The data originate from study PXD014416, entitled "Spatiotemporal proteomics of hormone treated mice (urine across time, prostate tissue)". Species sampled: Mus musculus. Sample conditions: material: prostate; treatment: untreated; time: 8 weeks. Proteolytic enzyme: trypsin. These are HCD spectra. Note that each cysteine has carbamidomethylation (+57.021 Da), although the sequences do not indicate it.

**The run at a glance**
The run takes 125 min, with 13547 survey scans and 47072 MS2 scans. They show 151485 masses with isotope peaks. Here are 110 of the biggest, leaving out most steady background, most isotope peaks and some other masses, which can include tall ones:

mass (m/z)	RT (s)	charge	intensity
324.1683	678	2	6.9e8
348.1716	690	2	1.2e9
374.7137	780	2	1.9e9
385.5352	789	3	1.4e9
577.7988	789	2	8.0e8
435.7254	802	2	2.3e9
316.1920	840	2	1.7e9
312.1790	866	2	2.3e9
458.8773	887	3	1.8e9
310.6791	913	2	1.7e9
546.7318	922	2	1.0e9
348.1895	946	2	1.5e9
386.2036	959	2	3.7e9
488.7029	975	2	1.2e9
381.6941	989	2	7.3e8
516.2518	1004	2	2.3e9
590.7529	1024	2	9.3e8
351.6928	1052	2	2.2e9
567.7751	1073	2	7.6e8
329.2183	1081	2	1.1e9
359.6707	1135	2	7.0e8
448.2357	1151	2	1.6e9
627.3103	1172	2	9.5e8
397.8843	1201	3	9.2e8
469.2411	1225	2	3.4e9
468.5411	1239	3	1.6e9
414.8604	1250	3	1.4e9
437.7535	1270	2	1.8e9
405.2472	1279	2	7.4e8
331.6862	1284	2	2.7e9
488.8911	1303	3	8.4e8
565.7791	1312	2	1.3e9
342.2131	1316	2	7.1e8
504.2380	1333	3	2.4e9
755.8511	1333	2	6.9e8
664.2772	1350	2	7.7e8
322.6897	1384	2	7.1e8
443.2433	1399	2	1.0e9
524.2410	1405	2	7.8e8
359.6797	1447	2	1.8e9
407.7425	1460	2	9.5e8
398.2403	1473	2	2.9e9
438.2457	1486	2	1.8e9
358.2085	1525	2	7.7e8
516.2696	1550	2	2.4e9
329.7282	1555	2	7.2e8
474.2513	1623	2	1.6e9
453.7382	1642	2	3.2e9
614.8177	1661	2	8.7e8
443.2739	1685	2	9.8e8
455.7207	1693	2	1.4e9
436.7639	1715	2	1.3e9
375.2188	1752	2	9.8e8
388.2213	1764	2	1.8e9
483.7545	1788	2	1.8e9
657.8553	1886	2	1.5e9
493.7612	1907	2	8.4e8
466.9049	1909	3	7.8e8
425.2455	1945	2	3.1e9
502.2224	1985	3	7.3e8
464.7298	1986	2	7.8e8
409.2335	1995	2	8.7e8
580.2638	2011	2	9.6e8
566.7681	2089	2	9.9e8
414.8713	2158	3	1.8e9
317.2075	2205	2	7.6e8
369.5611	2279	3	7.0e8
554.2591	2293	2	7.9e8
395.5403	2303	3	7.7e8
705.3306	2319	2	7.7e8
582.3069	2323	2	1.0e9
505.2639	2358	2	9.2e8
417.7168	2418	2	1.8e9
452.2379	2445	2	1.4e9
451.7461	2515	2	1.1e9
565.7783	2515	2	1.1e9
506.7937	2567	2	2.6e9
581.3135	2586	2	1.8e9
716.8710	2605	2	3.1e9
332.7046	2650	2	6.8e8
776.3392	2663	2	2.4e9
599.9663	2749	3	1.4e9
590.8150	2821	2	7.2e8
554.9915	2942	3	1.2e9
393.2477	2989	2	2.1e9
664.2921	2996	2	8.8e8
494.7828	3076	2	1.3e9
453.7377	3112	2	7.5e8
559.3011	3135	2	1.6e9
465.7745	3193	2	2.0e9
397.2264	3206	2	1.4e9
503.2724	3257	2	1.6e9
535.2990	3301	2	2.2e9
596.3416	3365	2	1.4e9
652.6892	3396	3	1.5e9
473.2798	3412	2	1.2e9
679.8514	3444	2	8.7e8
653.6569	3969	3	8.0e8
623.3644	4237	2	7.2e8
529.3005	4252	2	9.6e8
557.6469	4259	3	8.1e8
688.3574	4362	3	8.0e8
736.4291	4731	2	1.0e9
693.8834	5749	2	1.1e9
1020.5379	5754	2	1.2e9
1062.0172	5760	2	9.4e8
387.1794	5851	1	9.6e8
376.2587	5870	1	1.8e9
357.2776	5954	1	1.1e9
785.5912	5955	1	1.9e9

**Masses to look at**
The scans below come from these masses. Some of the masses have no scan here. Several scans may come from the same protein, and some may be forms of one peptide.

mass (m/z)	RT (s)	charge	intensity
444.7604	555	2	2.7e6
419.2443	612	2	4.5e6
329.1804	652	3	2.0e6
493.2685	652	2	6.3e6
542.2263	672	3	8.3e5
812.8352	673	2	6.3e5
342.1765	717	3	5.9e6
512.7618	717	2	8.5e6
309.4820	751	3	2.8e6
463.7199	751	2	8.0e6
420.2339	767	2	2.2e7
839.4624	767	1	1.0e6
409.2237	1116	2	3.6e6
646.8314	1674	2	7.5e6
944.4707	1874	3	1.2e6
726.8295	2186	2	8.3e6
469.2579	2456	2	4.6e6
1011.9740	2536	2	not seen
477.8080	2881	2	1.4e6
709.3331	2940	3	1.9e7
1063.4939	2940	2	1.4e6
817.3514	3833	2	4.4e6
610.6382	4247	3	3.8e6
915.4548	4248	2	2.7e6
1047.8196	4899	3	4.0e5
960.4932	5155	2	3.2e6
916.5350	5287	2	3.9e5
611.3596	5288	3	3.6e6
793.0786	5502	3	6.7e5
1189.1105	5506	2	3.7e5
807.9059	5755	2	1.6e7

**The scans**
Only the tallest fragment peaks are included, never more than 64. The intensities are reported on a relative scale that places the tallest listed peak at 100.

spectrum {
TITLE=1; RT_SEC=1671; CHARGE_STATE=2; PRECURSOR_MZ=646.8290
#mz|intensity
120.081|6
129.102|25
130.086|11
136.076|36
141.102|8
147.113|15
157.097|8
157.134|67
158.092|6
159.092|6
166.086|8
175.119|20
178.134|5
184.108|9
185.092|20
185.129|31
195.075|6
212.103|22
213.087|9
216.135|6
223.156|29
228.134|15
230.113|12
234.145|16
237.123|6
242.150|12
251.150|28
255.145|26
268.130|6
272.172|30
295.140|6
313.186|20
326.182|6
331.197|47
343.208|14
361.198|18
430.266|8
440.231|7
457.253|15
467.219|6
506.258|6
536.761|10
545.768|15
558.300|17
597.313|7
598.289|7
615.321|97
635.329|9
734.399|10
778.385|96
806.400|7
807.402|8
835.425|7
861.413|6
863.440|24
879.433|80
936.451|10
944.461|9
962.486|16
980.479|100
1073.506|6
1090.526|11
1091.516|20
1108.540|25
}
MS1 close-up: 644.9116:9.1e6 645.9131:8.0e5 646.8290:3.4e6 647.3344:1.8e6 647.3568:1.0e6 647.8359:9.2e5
Fragment annotation:
m/z 136.08: imm(Y)
m/z 157.13: a2
m/z 158.09: y1-17
m/z 175.12: y1
m/z 185.13: b2
m/z 212.10: int. QT-18
m/z 230.11: int. QT
m/z 242.15: int. LQ
m/z 255.15: y2-17
m/z 272.17: y2
m/z 313.19: b3
m/z 326.18: y3-17
m/z 343.21: y3
m/z 457.25: y4
m/z 545.77: y10-18^2+
m/z 558.30: y5
m/z 597.31: y6-18
m/z 598.29: y6-17
m/z 615.32: y6
m/z 778.39: y7
m/z 879.43: y8
m/z 980.48: y9
m/z 1090.53: y10-18
m/z 1091.52: y10-17
m/z 1108.54: y10
Potential peptides:
* ALQTTYGTNAPR - fairly confident, 90%
Source protein: Aflatoxin B1 aldehyde reductase member 2 (Akr7a2, Q8CG76)
Looks chimeric with: HLQAQGVEVPSK (2+), giving y1 147.11, y2 234.15, b2 251.15, y3 331.20, y4 430.27, b6 635.33, b7 734.40, b8 863.44

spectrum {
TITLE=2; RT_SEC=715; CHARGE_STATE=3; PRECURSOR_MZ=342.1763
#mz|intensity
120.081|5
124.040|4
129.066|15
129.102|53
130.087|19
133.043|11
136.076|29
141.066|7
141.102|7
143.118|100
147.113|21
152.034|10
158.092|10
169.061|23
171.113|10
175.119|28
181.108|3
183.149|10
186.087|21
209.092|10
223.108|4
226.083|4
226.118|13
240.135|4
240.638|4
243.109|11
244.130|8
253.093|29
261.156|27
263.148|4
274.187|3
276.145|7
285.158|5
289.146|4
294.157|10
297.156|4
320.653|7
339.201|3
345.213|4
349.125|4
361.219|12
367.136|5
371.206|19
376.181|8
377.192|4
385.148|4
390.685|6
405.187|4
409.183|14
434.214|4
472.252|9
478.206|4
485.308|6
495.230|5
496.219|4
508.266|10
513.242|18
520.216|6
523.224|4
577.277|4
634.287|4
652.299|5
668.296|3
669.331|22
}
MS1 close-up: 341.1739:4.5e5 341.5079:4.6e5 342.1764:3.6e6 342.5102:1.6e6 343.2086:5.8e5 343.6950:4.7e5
Fragment annotation:
m/z 129.10: y1-18
m/z 130.09: y1-17
m/z 143.12: a2
m/z 147.11: y1
m/z 171.11: b2
m/z 243.11: int. GQG
m/z 244.13: y2-17
m/z 261.16: y2
m/z 285.16: int. QGV
m/z 294.16: int. GVH
m/z 367.14: int. HDN
m/z 376.18: y3
m/z 390.69: y7-17^2+
m/z 409.18: int. GVHD
m/z 495.23: y4-18
m/z 496.22: y4-17
m/z 513.24: y4
m/z 652.30: y6-17
m/z 669.33: y6
Potential peptides:
* GLGQGVHDNK - confident, 99%
Source protein: Alpha-mannosidase 2 (Man2a1, P27046)

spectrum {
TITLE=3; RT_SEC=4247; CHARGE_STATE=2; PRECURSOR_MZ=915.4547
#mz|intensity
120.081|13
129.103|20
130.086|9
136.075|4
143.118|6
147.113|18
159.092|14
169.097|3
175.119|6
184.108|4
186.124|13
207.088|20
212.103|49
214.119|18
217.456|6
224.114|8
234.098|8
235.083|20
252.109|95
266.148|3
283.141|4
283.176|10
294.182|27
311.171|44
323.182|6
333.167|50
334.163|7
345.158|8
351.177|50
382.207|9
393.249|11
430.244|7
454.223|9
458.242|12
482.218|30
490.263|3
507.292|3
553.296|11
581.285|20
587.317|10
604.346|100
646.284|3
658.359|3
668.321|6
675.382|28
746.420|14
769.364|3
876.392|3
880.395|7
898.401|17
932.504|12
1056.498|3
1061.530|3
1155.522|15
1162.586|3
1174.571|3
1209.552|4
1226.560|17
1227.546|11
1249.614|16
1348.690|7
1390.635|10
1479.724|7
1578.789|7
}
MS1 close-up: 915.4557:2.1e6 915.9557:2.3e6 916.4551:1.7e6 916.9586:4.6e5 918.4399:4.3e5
Fragment annotation:
m/z 120.08: imm(F)
m/z 129.10: y1-18
m/z 130.09: y1-17
m/z 147.11: y1
m/z 159.09: imm(W)
m/z 169.10: int. AP
m/z 184.11: int. PN-28
m/z 186.12: int. NV-28
m/z 212.10: int. PN
m/z 214.12: int. NV
m/z 224.11: a2
m/z 234.10: b2-18
m/z 235.08: b2-17
m/z 252.11: b2
m/z 283.14: int. APN
m/z 294.18: y2
m/z 311.17: int. PNV
m/z 323.18: a3
m/z 333.17: b3-18
m/z 345.16: int. NVM
m/z 351.18: b3
m/z 382.21: int. APNV
m/z 393.25: y3
m/z 454.22: a4
m/z 458.24: y8-17^2+
m/z 482.22: b4
m/z 490.26: y4-17
m/z 507.29: y4
m/z 581.29: b5
m/z 587.32: y5-17
m/z 604.35: y5
m/z 658.36: y6-17
m/z 668.32: b6
m/z 675.38: y6
m/z 746.42: y7
m/z 769.36: b7
m/z 880.40: b8-18
m/z 898.40: b8
m/z 932.50: y8
m/z 1061.53: y9
m/z 1155.52: b10
m/z 1162.59: y10
m/z 1226.56: b11
m/z 1249.61: y11
m/z 1348.69: y12
m/z 1479.72: y13
m/z 1578.79: y14
Potential peptides:
* HNVMVSTEWAAPNVFK - confident, 99%
Source protein: Methanethiol oxidase (Selenbp1, P17563) (or a close relative)

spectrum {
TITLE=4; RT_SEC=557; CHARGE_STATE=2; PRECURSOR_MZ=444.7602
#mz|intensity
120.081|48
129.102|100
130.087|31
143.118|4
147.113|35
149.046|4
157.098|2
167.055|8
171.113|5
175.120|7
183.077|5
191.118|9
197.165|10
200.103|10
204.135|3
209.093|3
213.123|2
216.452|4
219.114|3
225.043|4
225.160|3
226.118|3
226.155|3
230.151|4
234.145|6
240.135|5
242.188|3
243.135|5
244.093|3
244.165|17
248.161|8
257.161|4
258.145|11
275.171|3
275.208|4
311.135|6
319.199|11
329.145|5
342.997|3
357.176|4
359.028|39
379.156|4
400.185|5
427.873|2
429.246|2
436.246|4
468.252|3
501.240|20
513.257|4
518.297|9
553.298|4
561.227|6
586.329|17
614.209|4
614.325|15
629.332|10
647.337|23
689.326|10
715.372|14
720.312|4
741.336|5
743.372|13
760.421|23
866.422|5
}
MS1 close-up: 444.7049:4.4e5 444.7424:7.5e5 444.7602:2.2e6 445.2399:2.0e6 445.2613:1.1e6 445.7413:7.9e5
Fragment annotation:
m/z 129.10: y1-18
m/z 130.09: y1-17
m/z 147.11: y1
m/z 213.12: b4-17^2+
m/z 225.16: b2-17
m/z 230.15: y2-18
m/z 242.19: b2
m/z 248.16: y2
m/z 311.14: int. EAQ-18
m/z 319.20: y3
m/z 329.15: int. EAQ
m/z 400.19: int. EAQA
m/z 429.25: y4-18
m/z 436.25: prec-17^2+
m/z 518.30: y5
m/z 553.30: b5-17
m/z 629.33: y6-18
m/z 647.34: y6
m/z 760.42: y7
Potential peptides:
* KLEAQATK - confident, 99%
Source protein: Synemin (Synm, Q70IV5)

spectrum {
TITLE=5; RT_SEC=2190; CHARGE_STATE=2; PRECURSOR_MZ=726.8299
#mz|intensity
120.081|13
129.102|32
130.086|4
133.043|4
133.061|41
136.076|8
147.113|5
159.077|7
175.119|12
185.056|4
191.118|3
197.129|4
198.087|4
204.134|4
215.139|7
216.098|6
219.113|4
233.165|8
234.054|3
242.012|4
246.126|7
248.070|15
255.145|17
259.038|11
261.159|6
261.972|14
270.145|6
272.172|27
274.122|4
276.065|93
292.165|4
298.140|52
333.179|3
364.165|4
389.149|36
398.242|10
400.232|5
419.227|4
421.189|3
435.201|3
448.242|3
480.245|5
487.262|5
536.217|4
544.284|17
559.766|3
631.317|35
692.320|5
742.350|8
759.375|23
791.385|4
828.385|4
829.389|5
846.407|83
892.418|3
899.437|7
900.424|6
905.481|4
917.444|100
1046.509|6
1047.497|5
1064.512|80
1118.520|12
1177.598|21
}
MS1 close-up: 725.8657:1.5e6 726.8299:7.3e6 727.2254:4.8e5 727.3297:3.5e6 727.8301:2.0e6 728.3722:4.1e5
Fragment annotation:
m/z 120.08: imm(F)
m/z 133.04: imm(C(cam))
m/z 159.08: int. AS
m/z 175.12: y1
m/z 191.12: int. FA-28
m/z 198.09: int. SQ-18
m/z 216.10: int. SQ
m/z 219.11: int. FA
m/z 233.17: int. LF-28
m/z 246.13: int. CL-28
m/z 248.07: a2
m/z 255.15: y2-17
m/z 261.16: int. LF
m/z 272.17: y2
m/z 274.12: int. CL
m/z 276.07: b2
m/z 389.15: b3
m/z 400.23: y3
m/z 419.23: int. LFAS
m/z 421.19: int. CLF
m/z 487.26: y4
m/z 536.22: b4
m/z 544.28: y5
m/z 631.32: y6
m/z 742.35: y7-17
m/z 759.38: y7
m/z 846.41: y8
m/z 899.44: y9-18
m/z 900.42: y9-17
m/z 917.44: y9
m/z 1046.51: y10-18
m/z 1064.51: y10
m/z 1177.60: y11
Potential peptides:
* DCLFASQSGSQPR - confident, 99%
Source protein: Alpha-mannosidase 2 (Man2a1, P27046)

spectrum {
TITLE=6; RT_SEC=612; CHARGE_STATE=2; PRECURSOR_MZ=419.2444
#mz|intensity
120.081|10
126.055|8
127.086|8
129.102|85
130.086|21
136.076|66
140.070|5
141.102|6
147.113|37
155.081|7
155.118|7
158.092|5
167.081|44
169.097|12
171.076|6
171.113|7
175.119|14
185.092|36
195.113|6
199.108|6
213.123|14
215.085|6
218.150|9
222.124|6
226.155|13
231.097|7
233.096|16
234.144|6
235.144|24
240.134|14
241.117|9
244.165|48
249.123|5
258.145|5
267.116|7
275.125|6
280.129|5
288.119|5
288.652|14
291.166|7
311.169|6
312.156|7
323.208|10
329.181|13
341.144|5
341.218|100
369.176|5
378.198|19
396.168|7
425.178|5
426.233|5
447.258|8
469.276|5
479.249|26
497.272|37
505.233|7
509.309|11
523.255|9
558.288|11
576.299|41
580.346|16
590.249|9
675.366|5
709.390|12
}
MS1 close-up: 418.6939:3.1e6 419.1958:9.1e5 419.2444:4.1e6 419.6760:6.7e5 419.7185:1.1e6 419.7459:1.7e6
Fragment annotation:
m/z 129.10: y1-18
m/z 130.09: y1-17
m/z 147.11: y1
m/z 226.16: y2-18
m/z 240.13: b2-18
m/z 241.12: b2-17
m/z 244.17: y2
m/z 258.15: b2
m/z 311.17: b3-18
m/z 312.16: b3-17
m/z 323.21: y3-18
m/z 329.18: b3
m/z 341.22: y3
m/z 369.18: int. EAPA
m/z 426.23: b4
m/z 469.28: a5
m/z 497.27: b5
m/z 509.31: y5
m/z 580.35: y6
m/z 709.39: y7
Potential peptides:
* KEAPAPPK - confident, 99%
Source protein: Large ribosomal subunit protein uL23 (Rpl23a, P62751)

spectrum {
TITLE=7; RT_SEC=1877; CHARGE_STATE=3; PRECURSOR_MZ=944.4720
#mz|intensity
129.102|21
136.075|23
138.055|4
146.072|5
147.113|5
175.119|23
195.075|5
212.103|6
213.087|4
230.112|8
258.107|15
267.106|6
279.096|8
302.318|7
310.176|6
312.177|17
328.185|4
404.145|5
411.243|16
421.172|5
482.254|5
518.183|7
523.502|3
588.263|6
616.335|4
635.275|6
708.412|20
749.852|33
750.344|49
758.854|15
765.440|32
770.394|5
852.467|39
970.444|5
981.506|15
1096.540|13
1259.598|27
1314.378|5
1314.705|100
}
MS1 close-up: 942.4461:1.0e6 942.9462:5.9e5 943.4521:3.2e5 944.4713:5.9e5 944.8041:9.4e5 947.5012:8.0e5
Fragment annotation: no ion series assigned
Potential peptides: no confident match

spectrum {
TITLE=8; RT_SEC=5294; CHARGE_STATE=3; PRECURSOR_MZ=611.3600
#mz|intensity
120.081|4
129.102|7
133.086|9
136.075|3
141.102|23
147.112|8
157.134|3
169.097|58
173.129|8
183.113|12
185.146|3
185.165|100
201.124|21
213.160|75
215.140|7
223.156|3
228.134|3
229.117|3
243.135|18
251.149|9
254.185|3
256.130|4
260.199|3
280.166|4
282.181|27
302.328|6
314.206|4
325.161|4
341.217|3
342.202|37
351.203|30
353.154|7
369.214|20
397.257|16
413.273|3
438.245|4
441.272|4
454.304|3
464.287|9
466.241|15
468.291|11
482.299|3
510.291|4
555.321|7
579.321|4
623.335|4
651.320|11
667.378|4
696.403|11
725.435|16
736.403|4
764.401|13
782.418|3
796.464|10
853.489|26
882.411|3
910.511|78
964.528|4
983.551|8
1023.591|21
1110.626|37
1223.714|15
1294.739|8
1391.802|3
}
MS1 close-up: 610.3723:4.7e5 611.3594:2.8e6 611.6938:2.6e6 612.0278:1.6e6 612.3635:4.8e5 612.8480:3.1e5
Fragment annotation:
m/z 129.10: y1-18
m/z 141.10: int. PA-28
m/z 147.11: y1
m/z 169.10: int. PA
m/z 173.13: int. LS-28
m/z 183.11: int. LS-18
m/z 185.17: a2
m/z 201.12: int. LS
m/z 213.16: b2
m/z 215.14: int. LE-28
m/z 223.16: int. HL-28
m/z 228.13: int. LGG
m/z 229.12: int. EV
m/z 243.14: int. LE
m/z 251.15: int. HL
m/z 260.20: y2
m/z 282.18: int. PAL
m/z 314.21: a3
m/z 342.20: b3
m/z 353.15: int. GSAH
m/z 369.21: int. PALS
m/z 397.26: y3
m/z 413.27: a4
m/z 441.27: b4
m/z 468.29: y4
m/z 482.30: int. PALSL
m/z 555.32: y5
m/z 696.40: y15^2+
m/z 725.44: y7
m/z 796.46: y8
m/z 853.49: y9
m/z 910.51: y10
m/z 1023.59: y11
m/z 1110.63: y12
m/z 1223.71: y13
m/z 1294.74: y14
m/z 1391.80: y15
Potential peptides:
* VLEVPALSLGGAIGSAHLK - confident, 99%
Source protein: Synemin (Synm, Q70IV5)

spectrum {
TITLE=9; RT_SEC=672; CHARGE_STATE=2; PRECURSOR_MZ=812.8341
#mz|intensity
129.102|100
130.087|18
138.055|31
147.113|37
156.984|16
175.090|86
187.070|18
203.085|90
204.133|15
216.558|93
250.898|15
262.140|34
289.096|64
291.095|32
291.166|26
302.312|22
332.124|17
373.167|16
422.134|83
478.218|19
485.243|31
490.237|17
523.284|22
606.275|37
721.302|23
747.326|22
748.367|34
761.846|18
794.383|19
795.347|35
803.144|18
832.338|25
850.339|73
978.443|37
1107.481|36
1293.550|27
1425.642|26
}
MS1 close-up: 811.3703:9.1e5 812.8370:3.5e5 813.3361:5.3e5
Fragment annotation:
m/z 129.10: y1-18
m/z 130.09: y1-17
m/z 147.11: y1
m/z 175.09: a2
m/z 187.07: int. EG
m/z 203.09: b2
m/z 262.14: y2
m/z 332.12: b3
m/z 373.17: y3-18
m/z 478.22: y4
m/z 606.28: y5
m/z 721.30: y6
m/z 747.33: y13^2+
m/z 832.34: y7-18
m/z 850.34: y7
m/z 978.44: y8
m/z 1107.48: y9
m/z 1293.55: y11
Potential peptides:
* MAEGEEKEDQSEDK - confident, 99%
Source protein: Transforming growth factor beta-1-induced transcript 1 protein (Tgfb1i1, Q62219)

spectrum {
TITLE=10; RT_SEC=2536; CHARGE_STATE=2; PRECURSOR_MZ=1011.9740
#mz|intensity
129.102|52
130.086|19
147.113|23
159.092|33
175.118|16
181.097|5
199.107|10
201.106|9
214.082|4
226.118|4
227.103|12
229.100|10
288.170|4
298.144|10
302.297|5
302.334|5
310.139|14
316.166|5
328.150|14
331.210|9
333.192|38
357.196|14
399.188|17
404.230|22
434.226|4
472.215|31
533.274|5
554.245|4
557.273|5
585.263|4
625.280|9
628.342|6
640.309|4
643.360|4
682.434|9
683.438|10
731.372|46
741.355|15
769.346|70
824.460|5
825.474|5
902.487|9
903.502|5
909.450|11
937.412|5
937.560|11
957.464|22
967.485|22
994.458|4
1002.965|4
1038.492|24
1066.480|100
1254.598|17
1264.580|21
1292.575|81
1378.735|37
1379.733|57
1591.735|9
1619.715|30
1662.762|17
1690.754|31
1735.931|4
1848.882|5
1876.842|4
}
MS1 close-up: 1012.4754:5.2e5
Fragment annotation:
m/z 129.10: y1-18
m/z 130.09: y1-17
m/z 147.11: y1
m/z 159.09: imm(W)
m/z 181.10: int. PT-18
m/z 199.11: int. PT
m/z 227.10: int. EP
m/z 310.14: int. EPT-18
m/z 316.17: y2-17
m/z 328.15: int. EPT
m/z 333.19: y2
m/z 399.19: int. PTEA
m/z 404.23: y3
m/z 472.22: b4
m/z 533.27: y4
m/z 554.25: int. PEPTE
m/z 585.26: int. PTEAW
m/z 625.28: int. PEPTEA
m/z 640.31: b6
m/z 731.37: y6
m/z 741.36: a7
m/z 769.35: b7
m/z 957.46: y8
m/z 1002.97: prec-18^2+
m/z 1066.48: b10
m/z 1254.60: y11
m/z 1264.58: a12
m/z 1292.58: b12
m/z 1619.72: b15
m/z 1662.76: y15-18
m/z 1690.75: b16
m/z 1876.84: b17
Potential peptides:
* RGEEPAEPAEPEPTEAWK - confident, 99%
Source protein: Protein 4.1 (Epb41, P48193)

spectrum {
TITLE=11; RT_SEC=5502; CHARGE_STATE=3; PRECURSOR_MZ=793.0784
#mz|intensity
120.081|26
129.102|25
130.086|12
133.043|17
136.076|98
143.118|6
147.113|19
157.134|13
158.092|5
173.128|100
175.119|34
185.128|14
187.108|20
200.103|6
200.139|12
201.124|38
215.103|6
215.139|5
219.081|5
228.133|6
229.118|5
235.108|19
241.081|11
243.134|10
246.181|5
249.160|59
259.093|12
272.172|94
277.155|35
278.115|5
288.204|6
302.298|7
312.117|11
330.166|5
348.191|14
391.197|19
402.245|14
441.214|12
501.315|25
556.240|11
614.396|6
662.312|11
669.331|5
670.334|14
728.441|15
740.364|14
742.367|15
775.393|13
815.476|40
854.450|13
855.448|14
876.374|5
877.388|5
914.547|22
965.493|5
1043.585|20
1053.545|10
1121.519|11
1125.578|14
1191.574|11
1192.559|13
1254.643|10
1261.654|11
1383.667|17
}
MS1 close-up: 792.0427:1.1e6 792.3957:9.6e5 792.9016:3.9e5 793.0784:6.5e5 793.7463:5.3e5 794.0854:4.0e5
Fragment annotation:
m/z 136.08: imm(Y)
m/z 158.09: y1-17
m/z 175.12: y1
m/z 249.16: a2
m/z 277.16: b2
m/z 288.20: y2
m/z 391.20: b3
m/z 402.25: y3
m/z 501.32: y4
m/z 614.40: y5
m/z 728.44: y6
m/z 815.48: y7
m/z 914.55: y8
m/z 1043.59: y9
m/z 1261.65: y11
Potential peptides:
* LYNIQGIEGQSMEVSNIVNIR - confident, 99%
Source protein: Alpha-mannosidase 2 (Man2a1, P27046)

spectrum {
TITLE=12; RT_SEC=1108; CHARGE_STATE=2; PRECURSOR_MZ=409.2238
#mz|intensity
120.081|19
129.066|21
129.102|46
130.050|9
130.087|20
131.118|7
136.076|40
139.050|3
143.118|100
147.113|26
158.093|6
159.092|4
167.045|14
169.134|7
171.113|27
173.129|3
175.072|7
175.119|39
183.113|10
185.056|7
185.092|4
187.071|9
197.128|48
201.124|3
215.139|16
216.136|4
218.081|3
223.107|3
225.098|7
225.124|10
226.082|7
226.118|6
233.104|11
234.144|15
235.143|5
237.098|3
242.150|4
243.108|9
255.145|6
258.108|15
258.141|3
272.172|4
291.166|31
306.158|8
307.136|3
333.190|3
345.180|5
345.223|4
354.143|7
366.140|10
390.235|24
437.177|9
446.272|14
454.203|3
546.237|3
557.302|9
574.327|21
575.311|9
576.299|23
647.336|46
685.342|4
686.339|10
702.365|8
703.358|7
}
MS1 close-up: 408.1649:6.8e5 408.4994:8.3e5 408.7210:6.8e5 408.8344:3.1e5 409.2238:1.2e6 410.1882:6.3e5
Fragment annotation:
m/z 129.10: y1-18
m/z 130.09: y1-17
m/z 143.12: a2
m/z 147.11: y1
m/z 171.11: b2
m/z 216.14: y2-18
m/z 234.14: y2
m/z 242.15: b3
m/z 258.11: int. AGE
m/z 291.17: y3
m/z 390.24: y4
m/z 576.30: y6
m/z 647.34: y7
Potential peptides:
* GLAGEVGSK - confident, 99%
Source protein: Collagen alpha-2(VI) chain (Col6a2, Q02788)

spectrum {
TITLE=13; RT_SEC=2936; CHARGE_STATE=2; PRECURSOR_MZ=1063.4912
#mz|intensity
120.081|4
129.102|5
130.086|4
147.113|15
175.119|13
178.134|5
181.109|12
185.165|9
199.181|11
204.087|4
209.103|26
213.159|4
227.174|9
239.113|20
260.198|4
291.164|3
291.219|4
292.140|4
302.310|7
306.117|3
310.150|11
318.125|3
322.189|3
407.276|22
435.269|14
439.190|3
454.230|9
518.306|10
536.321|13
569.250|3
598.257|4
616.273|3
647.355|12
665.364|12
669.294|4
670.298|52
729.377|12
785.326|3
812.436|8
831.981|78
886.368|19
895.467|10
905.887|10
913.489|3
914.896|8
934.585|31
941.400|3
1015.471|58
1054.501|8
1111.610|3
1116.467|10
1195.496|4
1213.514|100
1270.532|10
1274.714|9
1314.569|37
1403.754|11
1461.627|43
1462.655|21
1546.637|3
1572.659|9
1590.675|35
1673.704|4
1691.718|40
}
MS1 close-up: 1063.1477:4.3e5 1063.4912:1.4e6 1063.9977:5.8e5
Fragment annotation:
m/z 120.08: imm(F)
m/z 175.12: y1
m/z 181.11: int. AH-28
m/z 199.18: a2
m/z 209.10: int. AH
m/z 227.17: b2
m/z 239.11: int. HT
m/z 292.14: int. AHT-18
m/z 310.15: int. AHT
m/z 318.13: y2-17
m/z 322.19: int. LAH
m/z 407.28: a4
m/z 435.27: b4
m/z 518.31: b5-18
m/z 536.32: b5
m/z 569.25: y4
m/z 598.26: y10-18^2+
m/z 647.36: b6-18
m/z 665.36: b6
m/z 670.30: y5
m/z 785.33: y6
m/z 812.44: b7
m/z 886.37: y7
m/z 895.47: b8-18
m/z 905.89: y15-18^2+
m/z 913.49: b8
m/z 914.90: y15^2+
m/z 941.40: y16-18^2+
m/z 1054.50: prec-18^2+
m/z 1116.47: y9
m/z 1195.50: y10-18
m/z 1213.51: y10
m/z 1314.57: y11
m/z 1461.63: y12
m/z 1572.66: y13-18
m/z 1590.68: y13
m/z 1673.70: y14-18
m/z 1691.72: y14
Potential peptides:
* ILAHTEFTPTETDTYACR - confident, 99%
Source protein: Beta-2-microglobulin (B2m, P01887)

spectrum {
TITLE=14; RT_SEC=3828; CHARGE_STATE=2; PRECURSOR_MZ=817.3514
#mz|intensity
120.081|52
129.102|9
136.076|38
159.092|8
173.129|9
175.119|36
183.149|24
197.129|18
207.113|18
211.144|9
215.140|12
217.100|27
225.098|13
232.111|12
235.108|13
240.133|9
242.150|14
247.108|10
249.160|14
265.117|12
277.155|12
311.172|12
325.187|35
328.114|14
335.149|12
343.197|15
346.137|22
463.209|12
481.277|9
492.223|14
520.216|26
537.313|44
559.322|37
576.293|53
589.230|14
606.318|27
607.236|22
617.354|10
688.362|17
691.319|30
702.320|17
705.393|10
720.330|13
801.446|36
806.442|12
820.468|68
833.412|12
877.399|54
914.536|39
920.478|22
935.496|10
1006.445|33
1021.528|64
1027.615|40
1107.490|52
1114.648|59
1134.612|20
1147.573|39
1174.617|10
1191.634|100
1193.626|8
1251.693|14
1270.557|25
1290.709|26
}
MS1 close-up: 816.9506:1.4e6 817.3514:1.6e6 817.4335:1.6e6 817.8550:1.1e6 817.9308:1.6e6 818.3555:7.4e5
Fragment annotation:
m/z 120.08: imm(F)
m/z 136.08: imm(Y)
m/z 159.09: imm(W)
m/z 175.12: y1
m/z 207.11: a2
m/z 217.10: b2-18
m/z 235.11: b2
m/z 335.15: y2
m/z 346.14: b3-18
m/z 463.21: y3
m/z 576.29: y4
m/z 691.32: y5
m/z 877.40: y6
m/z 1006.45: y7
m/z 1107.49: y8
m/z 1270.56: y9
Potential peptides:
* FSEYTEWDLQCR - confident, 99%
Source protein: Alpha-mannosidase 2 (Man2a1, P27046)
Looks chimeric with: GALTVGITNTVGSSISR (2+), giving b3 242.15, b4 343.20, y6 606.32, y7 705.39, y8 806.44, y9 920.48, y10 1021.53, y11 1134.61, y12 1191.63, y13 1290.71

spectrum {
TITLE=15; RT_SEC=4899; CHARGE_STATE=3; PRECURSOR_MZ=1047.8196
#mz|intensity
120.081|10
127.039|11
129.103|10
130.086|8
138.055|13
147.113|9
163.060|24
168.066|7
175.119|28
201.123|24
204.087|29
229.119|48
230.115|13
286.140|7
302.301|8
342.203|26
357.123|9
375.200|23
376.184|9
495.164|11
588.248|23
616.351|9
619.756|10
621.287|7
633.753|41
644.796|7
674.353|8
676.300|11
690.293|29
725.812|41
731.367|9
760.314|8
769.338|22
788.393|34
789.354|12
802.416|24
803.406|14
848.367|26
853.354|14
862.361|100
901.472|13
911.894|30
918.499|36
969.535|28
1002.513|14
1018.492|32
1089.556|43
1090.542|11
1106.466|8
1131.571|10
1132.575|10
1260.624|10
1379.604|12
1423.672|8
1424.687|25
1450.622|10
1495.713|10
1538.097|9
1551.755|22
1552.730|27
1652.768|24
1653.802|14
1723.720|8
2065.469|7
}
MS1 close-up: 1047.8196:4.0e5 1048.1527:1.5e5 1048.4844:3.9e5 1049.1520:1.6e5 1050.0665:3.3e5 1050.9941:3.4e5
Fragment annotation:
m/z 129.10: y1-18
m/z 130.09: y1-17
m/z 147.11: y1
m/z 201.12: int. SL
m/z 229.12: int. EV
m/z 286.14: int. GEV
m/z 357.12: b3
m/z 375.20: y4
m/z 633.75: b11^2+
m/z 690.29: b12^2+
m/z 725.81: b13^2+
m/z 731.37: y7
m/z 760.31: b14-18^2+
m/z 769.34: b14^2+
m/z 788.39: y8
m/z 853.35: b16-18^2+
m/z 862.36: b16^2+
m/z 901.47: y9
m/z 911.89: b17^2+
m/z 1002.51: y10
m/z 1018.49: y20^2+
m/z 1089.56: y11
m/z 1106.47: b10
m/z 1450.62: b13
m/z 1723.72: b16
Potential peptides:
* CN[Ammonia-loss]VSSLHTSHCLASGEVMVSTLGDLQGNGK - leaning, 70%
Source protein: Methanethiol oxidase (Selenbp1, P17563), if the peptide is right

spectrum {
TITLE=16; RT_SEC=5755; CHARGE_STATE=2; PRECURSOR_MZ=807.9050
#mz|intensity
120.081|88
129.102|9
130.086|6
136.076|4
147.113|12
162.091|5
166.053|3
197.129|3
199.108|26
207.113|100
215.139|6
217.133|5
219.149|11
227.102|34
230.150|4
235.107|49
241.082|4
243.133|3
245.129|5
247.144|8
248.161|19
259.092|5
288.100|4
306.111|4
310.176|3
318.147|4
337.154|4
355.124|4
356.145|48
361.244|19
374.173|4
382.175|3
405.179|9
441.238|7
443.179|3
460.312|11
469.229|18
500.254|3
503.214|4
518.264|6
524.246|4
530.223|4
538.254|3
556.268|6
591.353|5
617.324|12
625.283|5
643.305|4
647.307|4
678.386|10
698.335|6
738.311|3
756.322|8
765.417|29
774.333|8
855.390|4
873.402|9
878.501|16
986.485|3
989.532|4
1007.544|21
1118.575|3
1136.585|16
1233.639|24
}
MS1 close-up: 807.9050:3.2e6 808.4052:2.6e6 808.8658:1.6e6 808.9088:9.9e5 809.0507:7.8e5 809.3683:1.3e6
Fragment annotation:
m/z 120.08: imm(F)
m/z 129.10: y1-18
m/z 130.09: y1-17
m/z 147.11: y1
m/z 197.13: int. LT-18
m/z 199.11: int. PE-28
m/z 207.11: a2
m/z 215.14: int. LT
m/z 217.13: int. FP-28
m/z 227.10: int. PE
m/z 230.15: y2-18
m/z 235.11: b2
m/z 241.08: int. EE-18
m/z 243.13: int. EI
m/z 245.13: int. FP
m/z 248.16: y2
m/z 259.09: int. EE
m/z 288.10: int. SSM-18
m/z 306.11: int. SSM
m/z 318.15: int. SMV
m/z 356.15: int. PEE
m/z 361.24: y3
m/z 374.17: int. FPE
m/z 382.18: b3
m/z 405.18: int. SSMV
m/z 460.31: y4
m/z 469.23: int. PEEI
m/z 503.21: int. FPEE
m/z 591.35: y5
m/z 617.32: y11^2+
m/z 678.39: y6
m/z 765.42: y7
m/z 878.50: y8
m/z 989.53: y9-18
m/z 1007.54: y9
m/z 1118.58: y10-18
m/z 1136.59: y10
m/z 1233.64: y11
Potential peptides:
* SFFPEEISSMVLTK - confident, 98%
Source protein: Heat shock 70 kDa protein 1B (Hspa1b, P17879) (or a close relative)

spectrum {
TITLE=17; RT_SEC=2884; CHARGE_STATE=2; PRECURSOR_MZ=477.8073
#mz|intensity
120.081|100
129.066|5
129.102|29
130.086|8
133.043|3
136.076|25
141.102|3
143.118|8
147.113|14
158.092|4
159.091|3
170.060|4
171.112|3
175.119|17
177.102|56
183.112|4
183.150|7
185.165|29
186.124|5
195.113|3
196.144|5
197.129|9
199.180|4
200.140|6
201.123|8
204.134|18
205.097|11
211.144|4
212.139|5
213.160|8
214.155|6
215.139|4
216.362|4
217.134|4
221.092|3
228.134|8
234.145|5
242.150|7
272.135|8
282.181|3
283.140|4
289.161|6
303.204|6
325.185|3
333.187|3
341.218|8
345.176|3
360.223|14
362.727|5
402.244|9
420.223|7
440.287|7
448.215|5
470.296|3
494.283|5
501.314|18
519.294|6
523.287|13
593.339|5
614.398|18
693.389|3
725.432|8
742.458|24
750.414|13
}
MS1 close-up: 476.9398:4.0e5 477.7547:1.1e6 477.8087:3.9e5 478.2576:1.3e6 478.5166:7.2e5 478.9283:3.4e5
Fragment annotation:
m/z 158.09: y1-17
m/z 175.12: y1
m/z 185.17: a2
m/z 213.16: b2
m/z 272.14: y2-17
m/z 289.16: y2
m/z 341.22: b3
m/z 402.24: y3
m/z 440.29: int. IVIN
m/z 501.31: y4
m/z 614.40: y5
m/z 725.43: y6-17
m/z 742.46: y6
Potential peptides:
* VIQIVINR - confident, 99%
Source protein: AP-2 complex subunit alpha-2 (Ap2a2, P17427)

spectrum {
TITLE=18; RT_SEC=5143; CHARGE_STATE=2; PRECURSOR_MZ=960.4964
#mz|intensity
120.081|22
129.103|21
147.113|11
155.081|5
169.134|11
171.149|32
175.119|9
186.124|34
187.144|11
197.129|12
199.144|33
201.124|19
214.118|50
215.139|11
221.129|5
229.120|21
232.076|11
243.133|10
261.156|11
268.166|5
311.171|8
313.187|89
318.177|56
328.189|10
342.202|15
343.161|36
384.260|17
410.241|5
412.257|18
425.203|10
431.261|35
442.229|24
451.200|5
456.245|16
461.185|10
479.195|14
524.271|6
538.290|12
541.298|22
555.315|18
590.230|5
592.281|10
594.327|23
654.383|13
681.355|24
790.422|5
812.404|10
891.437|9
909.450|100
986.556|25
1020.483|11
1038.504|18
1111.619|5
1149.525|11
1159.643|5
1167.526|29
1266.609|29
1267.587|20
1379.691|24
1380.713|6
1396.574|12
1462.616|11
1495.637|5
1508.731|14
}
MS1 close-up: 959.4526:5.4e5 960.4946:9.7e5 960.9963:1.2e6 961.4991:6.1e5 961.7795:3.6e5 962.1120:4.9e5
Fragment annotation:
m/z 129.10: y1-18
m/z 147.11: y1
m/z 171.15: a2
m/z 186.12: y2-18
m/z 199.14: b2
m/z 201.12: int. VE-28
m/z 214.12: int. VN
m/z 215.14: int. EI-28
m/z 229.12: int. VE
m/z 243.13: int. EI
m/z 261.16: y3
m/z 313.19: b3
m/z 318.18: y4
m/z 342.20: int. VEI
m/z 343.16: int. NVE
m/z 384.26: a4
m/z 412.26: b4
m/z 431.26: y5
m/z 442.23: int. VNVE
m/z 456.25: int. NVEI
m/z 479.20: int. PMSY
m/z 524.27: b5-17
m/z 541.30: b5
m/z 592.28: int. PMSYI
m/z 594.33: y6
m/z 654.38: b6
m/z 681.36: y7
m/z 812.40: y8
m/z 891.44: y9-18
m/z 909.45: y9
m/z 1020.48: y10-18
m/z 1038.50: y10
m/z 1149.53: y11-18
m/z 1167.53: y11
m/z 1266.61: y12
m/z 1379.69: y13
m/z 1508.73: y14
Potential peptides:
* VVNVEIVEEPMSYIGGGK - confident, 99%
Source protein: Synemin (Synm, Q70IV5)

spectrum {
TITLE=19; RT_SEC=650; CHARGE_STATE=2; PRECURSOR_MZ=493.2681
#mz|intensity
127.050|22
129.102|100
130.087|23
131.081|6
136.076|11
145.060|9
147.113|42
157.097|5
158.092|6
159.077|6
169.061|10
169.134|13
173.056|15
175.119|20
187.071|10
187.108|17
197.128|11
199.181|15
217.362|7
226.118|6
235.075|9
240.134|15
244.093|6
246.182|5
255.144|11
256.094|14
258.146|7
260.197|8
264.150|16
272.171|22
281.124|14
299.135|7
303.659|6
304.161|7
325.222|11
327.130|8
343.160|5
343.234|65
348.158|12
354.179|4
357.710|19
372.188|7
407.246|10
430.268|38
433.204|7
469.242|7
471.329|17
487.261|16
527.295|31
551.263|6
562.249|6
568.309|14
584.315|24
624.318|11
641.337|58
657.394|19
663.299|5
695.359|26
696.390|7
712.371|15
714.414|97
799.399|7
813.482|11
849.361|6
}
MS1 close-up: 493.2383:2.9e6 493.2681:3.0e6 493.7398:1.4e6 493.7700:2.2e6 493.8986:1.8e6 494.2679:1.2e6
Fragment annotation:
m/z 129.10: y1-18
m/z 130.09: y1-17
m/z 145.06: a2
m/z 147.11: y1
m/z 173.06: b2
m/z 244.09: int. GGE
m/z 246.18: y2
m/z 325.22: y3-18
m/z 343.16: int. VGGE
m/z 343.23: y3
m/z 357.71: y7^2+
m/z 372.19: int. GGEK
m/z 407.25: y8^2+
m/z 471.33: y4
m/z 657.39: y6
m/z 714.41: y7
m/z 813.48: y8
Potential peptides:
* GDVGGEKPVK - confident, 99%
Source protein: Synemin (Synm, Q70IV5)
Looks chimeric with: EGSAGGPGTPR (2+), giving y1 175.12, b2 187.07, y2 272.17, y5 527.30, y6 584.32, y7 641.34, y8 712.37

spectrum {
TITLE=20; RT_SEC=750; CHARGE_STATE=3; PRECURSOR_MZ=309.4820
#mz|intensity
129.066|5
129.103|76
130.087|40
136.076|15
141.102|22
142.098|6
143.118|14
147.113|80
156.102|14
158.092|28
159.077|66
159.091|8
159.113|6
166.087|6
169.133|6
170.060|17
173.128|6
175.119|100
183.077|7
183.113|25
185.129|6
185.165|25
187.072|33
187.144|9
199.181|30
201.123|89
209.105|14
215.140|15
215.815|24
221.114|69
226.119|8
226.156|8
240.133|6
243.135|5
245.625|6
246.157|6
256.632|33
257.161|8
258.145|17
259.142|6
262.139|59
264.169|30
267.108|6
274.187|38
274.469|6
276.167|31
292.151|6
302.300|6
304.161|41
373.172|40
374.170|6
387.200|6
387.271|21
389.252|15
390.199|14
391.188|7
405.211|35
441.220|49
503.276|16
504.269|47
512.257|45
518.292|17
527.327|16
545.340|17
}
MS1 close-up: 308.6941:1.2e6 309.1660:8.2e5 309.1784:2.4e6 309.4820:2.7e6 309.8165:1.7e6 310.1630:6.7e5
Fragment annotation:
m/z 158.09: y1-17
m/z 175.12: y1
m/z 201.12: a2
m/z 221.11: y3^2+
m/z 256.63: y4^2+
m/z 292.15: y5^2+
m/z 304.16: y2
m/z 441.22: y3
m/z 512.26: y4
Potential peptides:
* DLDAAHER - confident, 99%
Source protein: Synemin (Synm, Q70IV5)

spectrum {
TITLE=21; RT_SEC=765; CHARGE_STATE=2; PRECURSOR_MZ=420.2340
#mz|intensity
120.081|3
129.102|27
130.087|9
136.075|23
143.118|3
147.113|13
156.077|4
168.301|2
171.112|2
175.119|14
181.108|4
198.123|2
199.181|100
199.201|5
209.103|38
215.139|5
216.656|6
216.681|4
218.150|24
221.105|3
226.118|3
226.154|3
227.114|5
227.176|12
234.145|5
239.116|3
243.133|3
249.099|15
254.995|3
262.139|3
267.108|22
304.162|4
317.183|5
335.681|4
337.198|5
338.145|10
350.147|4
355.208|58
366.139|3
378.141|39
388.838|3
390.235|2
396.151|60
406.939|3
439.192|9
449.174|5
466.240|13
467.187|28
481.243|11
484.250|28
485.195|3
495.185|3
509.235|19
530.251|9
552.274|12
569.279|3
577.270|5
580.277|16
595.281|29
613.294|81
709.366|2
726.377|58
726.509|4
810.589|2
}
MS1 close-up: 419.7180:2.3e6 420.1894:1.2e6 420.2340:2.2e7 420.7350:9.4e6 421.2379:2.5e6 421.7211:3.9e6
Fragment annotation:
m/z 129.10: y1-18
m/z 130.09: y1-17
m/z 147.11: y1
m/z 181.11: int. HA-28
m/z 199.18: a2
m/z 209.10: int. HA
m/z 215.14: int. LE-28
m/z 218.15: y2
m/z 227.18: b2
m/z 243.13: int. LE
m/z 249.10: int. EH-18
m/z 267.11: int. EH
m/z 337.20: y3-18
m/z 338.15: int. EHA
m/z 355.21: y3
m/z 378.14: int. EEH-18
m/z 396.15: int. EEH
m/z 466.24: y4-18
m/z 467.19: int. EEHA
m/z 484.25: y4
m/z 509.24: int. LEEH
m/z 595.28: y5-18
m/z 613.29: y5
m/z 726.38: y6
Potential peptides:
* LLEEHAK - confident, 99%
Source protein: B-cell receptor-associated protein 31 (Bcap31, Q61335)

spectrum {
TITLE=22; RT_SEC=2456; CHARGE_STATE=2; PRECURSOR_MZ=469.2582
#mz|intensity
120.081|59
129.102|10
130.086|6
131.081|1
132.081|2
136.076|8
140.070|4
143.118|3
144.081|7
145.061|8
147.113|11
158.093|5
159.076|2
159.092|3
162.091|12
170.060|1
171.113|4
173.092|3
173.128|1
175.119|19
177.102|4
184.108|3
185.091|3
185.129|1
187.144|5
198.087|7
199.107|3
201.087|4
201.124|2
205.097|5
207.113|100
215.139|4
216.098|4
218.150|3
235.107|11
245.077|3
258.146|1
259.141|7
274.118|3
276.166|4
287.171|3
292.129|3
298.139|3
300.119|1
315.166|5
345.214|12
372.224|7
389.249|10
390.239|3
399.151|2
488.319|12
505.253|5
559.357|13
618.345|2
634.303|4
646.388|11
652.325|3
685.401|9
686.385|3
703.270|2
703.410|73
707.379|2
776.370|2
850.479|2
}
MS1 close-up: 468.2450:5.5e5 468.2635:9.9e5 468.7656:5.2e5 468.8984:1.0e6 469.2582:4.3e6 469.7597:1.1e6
Fragment annotation:
m/z 120.08: imm(F)
m/z 131.08: int. SA-28
m/z 143.12: int. AV-28
m/z 145.06: int. GS
m/z 158.09: y1-17
m/z 159.08: int. SA
m/z 171.11: int. AV
m/z 175.12: y1
m/z 177.10: int. FG-28
m/z 187.14: int. LT-28
m/z 198.09: int. GSA-18
m/z 205.10: int. FG
m/z 207.11: a2
m/z 215.14: int. LT
m/z 216.10: int. GSA
m/z 235.11: b2
m/z 258.15: int. SAV
m/z 259.14: y2-17
m/z 274.12: b3-18
m/z 276.17: y2
m/z 292.13: b3
m/z 315.17: int. GSAV
m/z 372.22: y3-17
m/z 389.25: y3
m/z 488.32: y4
m/z 559.36: y5
m/z 646.39: y6
m/z 685.40: y7-18
m/z 686.39: y7-17
m/z 703.41: y7
m/z 850.48: y8
Potential peptides:
* SFGSAVLTR - confident, 99%
Source protein: Aquaporin-1 (Aqp1, Q02013)

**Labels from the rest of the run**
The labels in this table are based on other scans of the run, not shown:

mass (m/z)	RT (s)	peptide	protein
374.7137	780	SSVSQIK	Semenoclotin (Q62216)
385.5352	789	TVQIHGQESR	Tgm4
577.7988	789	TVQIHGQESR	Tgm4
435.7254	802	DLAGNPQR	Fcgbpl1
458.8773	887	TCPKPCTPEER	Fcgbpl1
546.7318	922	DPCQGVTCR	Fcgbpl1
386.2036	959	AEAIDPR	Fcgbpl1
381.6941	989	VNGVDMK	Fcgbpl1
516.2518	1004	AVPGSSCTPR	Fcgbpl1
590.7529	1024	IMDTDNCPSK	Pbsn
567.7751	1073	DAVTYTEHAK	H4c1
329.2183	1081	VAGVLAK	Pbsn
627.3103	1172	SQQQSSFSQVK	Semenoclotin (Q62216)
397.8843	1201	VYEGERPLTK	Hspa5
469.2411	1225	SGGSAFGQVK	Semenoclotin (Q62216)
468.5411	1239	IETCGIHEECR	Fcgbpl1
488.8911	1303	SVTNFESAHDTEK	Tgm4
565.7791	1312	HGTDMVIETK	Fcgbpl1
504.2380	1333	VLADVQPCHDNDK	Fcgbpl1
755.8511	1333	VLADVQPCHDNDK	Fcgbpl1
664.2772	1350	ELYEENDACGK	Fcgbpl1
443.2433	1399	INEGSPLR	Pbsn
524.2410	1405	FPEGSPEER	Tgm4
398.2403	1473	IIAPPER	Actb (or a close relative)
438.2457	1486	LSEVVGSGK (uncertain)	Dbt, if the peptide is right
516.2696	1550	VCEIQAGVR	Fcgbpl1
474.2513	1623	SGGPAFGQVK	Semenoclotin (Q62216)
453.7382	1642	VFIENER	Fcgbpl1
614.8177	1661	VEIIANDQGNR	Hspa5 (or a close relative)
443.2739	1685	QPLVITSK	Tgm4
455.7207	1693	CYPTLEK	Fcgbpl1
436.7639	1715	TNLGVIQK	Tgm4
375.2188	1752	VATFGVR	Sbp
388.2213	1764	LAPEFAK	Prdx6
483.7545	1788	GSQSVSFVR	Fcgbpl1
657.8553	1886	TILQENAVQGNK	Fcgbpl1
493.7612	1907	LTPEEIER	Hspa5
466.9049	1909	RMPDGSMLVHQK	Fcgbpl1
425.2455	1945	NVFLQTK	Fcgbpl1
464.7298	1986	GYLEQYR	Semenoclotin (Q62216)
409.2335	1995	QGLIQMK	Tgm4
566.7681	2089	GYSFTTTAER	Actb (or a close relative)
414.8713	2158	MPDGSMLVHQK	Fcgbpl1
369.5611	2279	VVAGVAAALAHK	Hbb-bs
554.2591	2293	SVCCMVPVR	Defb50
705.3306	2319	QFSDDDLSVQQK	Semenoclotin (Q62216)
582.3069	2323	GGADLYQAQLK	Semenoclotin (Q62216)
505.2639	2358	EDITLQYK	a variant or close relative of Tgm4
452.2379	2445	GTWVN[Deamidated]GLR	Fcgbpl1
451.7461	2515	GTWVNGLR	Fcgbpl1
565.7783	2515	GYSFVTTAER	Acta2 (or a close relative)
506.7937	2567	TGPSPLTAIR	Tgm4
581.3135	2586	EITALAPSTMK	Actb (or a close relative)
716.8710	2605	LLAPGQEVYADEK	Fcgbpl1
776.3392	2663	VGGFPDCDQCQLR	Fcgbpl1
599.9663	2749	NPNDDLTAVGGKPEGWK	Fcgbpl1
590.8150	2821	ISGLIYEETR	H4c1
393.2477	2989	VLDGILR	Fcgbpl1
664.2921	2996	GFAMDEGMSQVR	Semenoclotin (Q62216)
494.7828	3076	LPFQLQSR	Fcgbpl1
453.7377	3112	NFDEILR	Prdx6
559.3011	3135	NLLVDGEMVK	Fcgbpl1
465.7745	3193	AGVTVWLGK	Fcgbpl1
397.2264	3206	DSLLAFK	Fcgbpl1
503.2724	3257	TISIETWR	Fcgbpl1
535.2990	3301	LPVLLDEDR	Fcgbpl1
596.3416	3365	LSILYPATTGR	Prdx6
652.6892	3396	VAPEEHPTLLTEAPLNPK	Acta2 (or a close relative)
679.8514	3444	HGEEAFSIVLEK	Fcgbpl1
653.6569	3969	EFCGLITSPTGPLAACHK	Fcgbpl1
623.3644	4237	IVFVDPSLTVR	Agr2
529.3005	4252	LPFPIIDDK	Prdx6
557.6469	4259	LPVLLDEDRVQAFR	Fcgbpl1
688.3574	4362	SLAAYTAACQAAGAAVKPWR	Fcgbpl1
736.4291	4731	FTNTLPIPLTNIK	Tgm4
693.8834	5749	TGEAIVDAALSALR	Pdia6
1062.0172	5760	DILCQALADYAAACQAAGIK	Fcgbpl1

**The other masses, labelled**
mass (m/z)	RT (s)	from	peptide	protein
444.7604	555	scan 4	KLEAQATK	Synm
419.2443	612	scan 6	KEAPAPPK	Rpl23a
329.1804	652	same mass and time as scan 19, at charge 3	GDVGGEKPVK	Synm
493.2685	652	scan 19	GDVGGEKPVK	Synm
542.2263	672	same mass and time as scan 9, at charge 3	MAEGEEKEDQSEDK	Tgfb1i1
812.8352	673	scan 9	MAEGEEKEDQSEDK	Tgfb1i1
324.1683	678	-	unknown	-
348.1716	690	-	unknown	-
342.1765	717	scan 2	GLGQGVHDNK	Man2a1
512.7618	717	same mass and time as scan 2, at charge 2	GLGQGVHDNK	Man2a1
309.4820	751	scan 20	DLDAAHER	Synm
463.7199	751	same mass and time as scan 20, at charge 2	DLDAAHER	Synm
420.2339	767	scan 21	LLEEHAK	Bcap31
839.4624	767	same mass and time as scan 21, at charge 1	LLEEHAK	Bcap31
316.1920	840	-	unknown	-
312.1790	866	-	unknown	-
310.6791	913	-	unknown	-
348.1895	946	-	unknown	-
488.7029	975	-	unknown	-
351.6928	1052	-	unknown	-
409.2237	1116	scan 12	GLAGEVGSK	Col6a2
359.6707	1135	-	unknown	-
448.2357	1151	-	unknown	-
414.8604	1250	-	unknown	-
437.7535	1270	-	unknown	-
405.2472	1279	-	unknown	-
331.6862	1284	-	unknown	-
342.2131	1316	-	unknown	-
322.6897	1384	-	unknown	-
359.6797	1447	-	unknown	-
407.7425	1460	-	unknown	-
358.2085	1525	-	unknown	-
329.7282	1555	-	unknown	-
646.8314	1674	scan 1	ALQTTYGTNAPR	Akr7a2
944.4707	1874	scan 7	unknown	-
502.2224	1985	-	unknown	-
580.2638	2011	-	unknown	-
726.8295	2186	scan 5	DCLFASQSGSQPR	Man2a1
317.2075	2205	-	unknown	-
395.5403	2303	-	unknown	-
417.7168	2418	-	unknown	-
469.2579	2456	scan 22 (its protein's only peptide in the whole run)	SFGSAVLTR	Aqp1 (rests on one peptide)
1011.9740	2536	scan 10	RGEEPAEPAEPEPTEAWK	Epb41
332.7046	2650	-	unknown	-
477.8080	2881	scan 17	VIQIVINR	Ap2a2
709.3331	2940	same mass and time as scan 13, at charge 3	ILAHTEFTPTETDTYACR	B2m
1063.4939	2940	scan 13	ILAHTEFTPTETDTYACR	B2m
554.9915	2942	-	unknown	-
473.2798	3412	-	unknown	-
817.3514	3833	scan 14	FSEYTEWDLQCR	Man2a1
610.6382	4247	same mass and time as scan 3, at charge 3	HNVMVSTEWAAPNVFK	Selenbp1 (or a close relative)
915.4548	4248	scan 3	HNVMVSTEWAAPNVFK	Selenbp1 (or a close relative)
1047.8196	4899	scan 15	CN[Ammonia-loss]VSSLHTSHCLASGEVMVSTLGDLQGNGK (uncertain)	Selenbp1, if the peptide is right
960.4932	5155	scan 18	VVNVEIVEEPMSYIGGGK	Synm
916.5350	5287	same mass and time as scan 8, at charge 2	VLEVPALSLGGAIGSAHLK	Synm
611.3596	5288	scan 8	VLEVPALSLGGAIGSAHLK	Synm
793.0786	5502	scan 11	LYNIQGIEGQSMEVSNIVNIR	Man2a1
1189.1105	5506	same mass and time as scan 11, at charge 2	LYNIQGIEGQSMEVSNIVNIR	Man2a1
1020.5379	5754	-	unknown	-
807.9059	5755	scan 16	SFFPEEISSMVLTK	Hspa1b (or a close relative)
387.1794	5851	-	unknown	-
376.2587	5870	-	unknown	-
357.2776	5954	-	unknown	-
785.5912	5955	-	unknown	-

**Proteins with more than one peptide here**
- Scans 2, 5, 11 and 14: 4 peptides of Alpha-mannosidase 2 (Man2a1, P27046). These scans cover residues 114-126, 428-439, 852-872 and 966-975 of its 1150 residues.
- Scans 4, 8, 18, 19 and 20: 5 peptides of Synemin (Synm, Q70IV5). These scans cover residues 143-150, 500-507, 745-762 and 881-909 of its 1561 residues.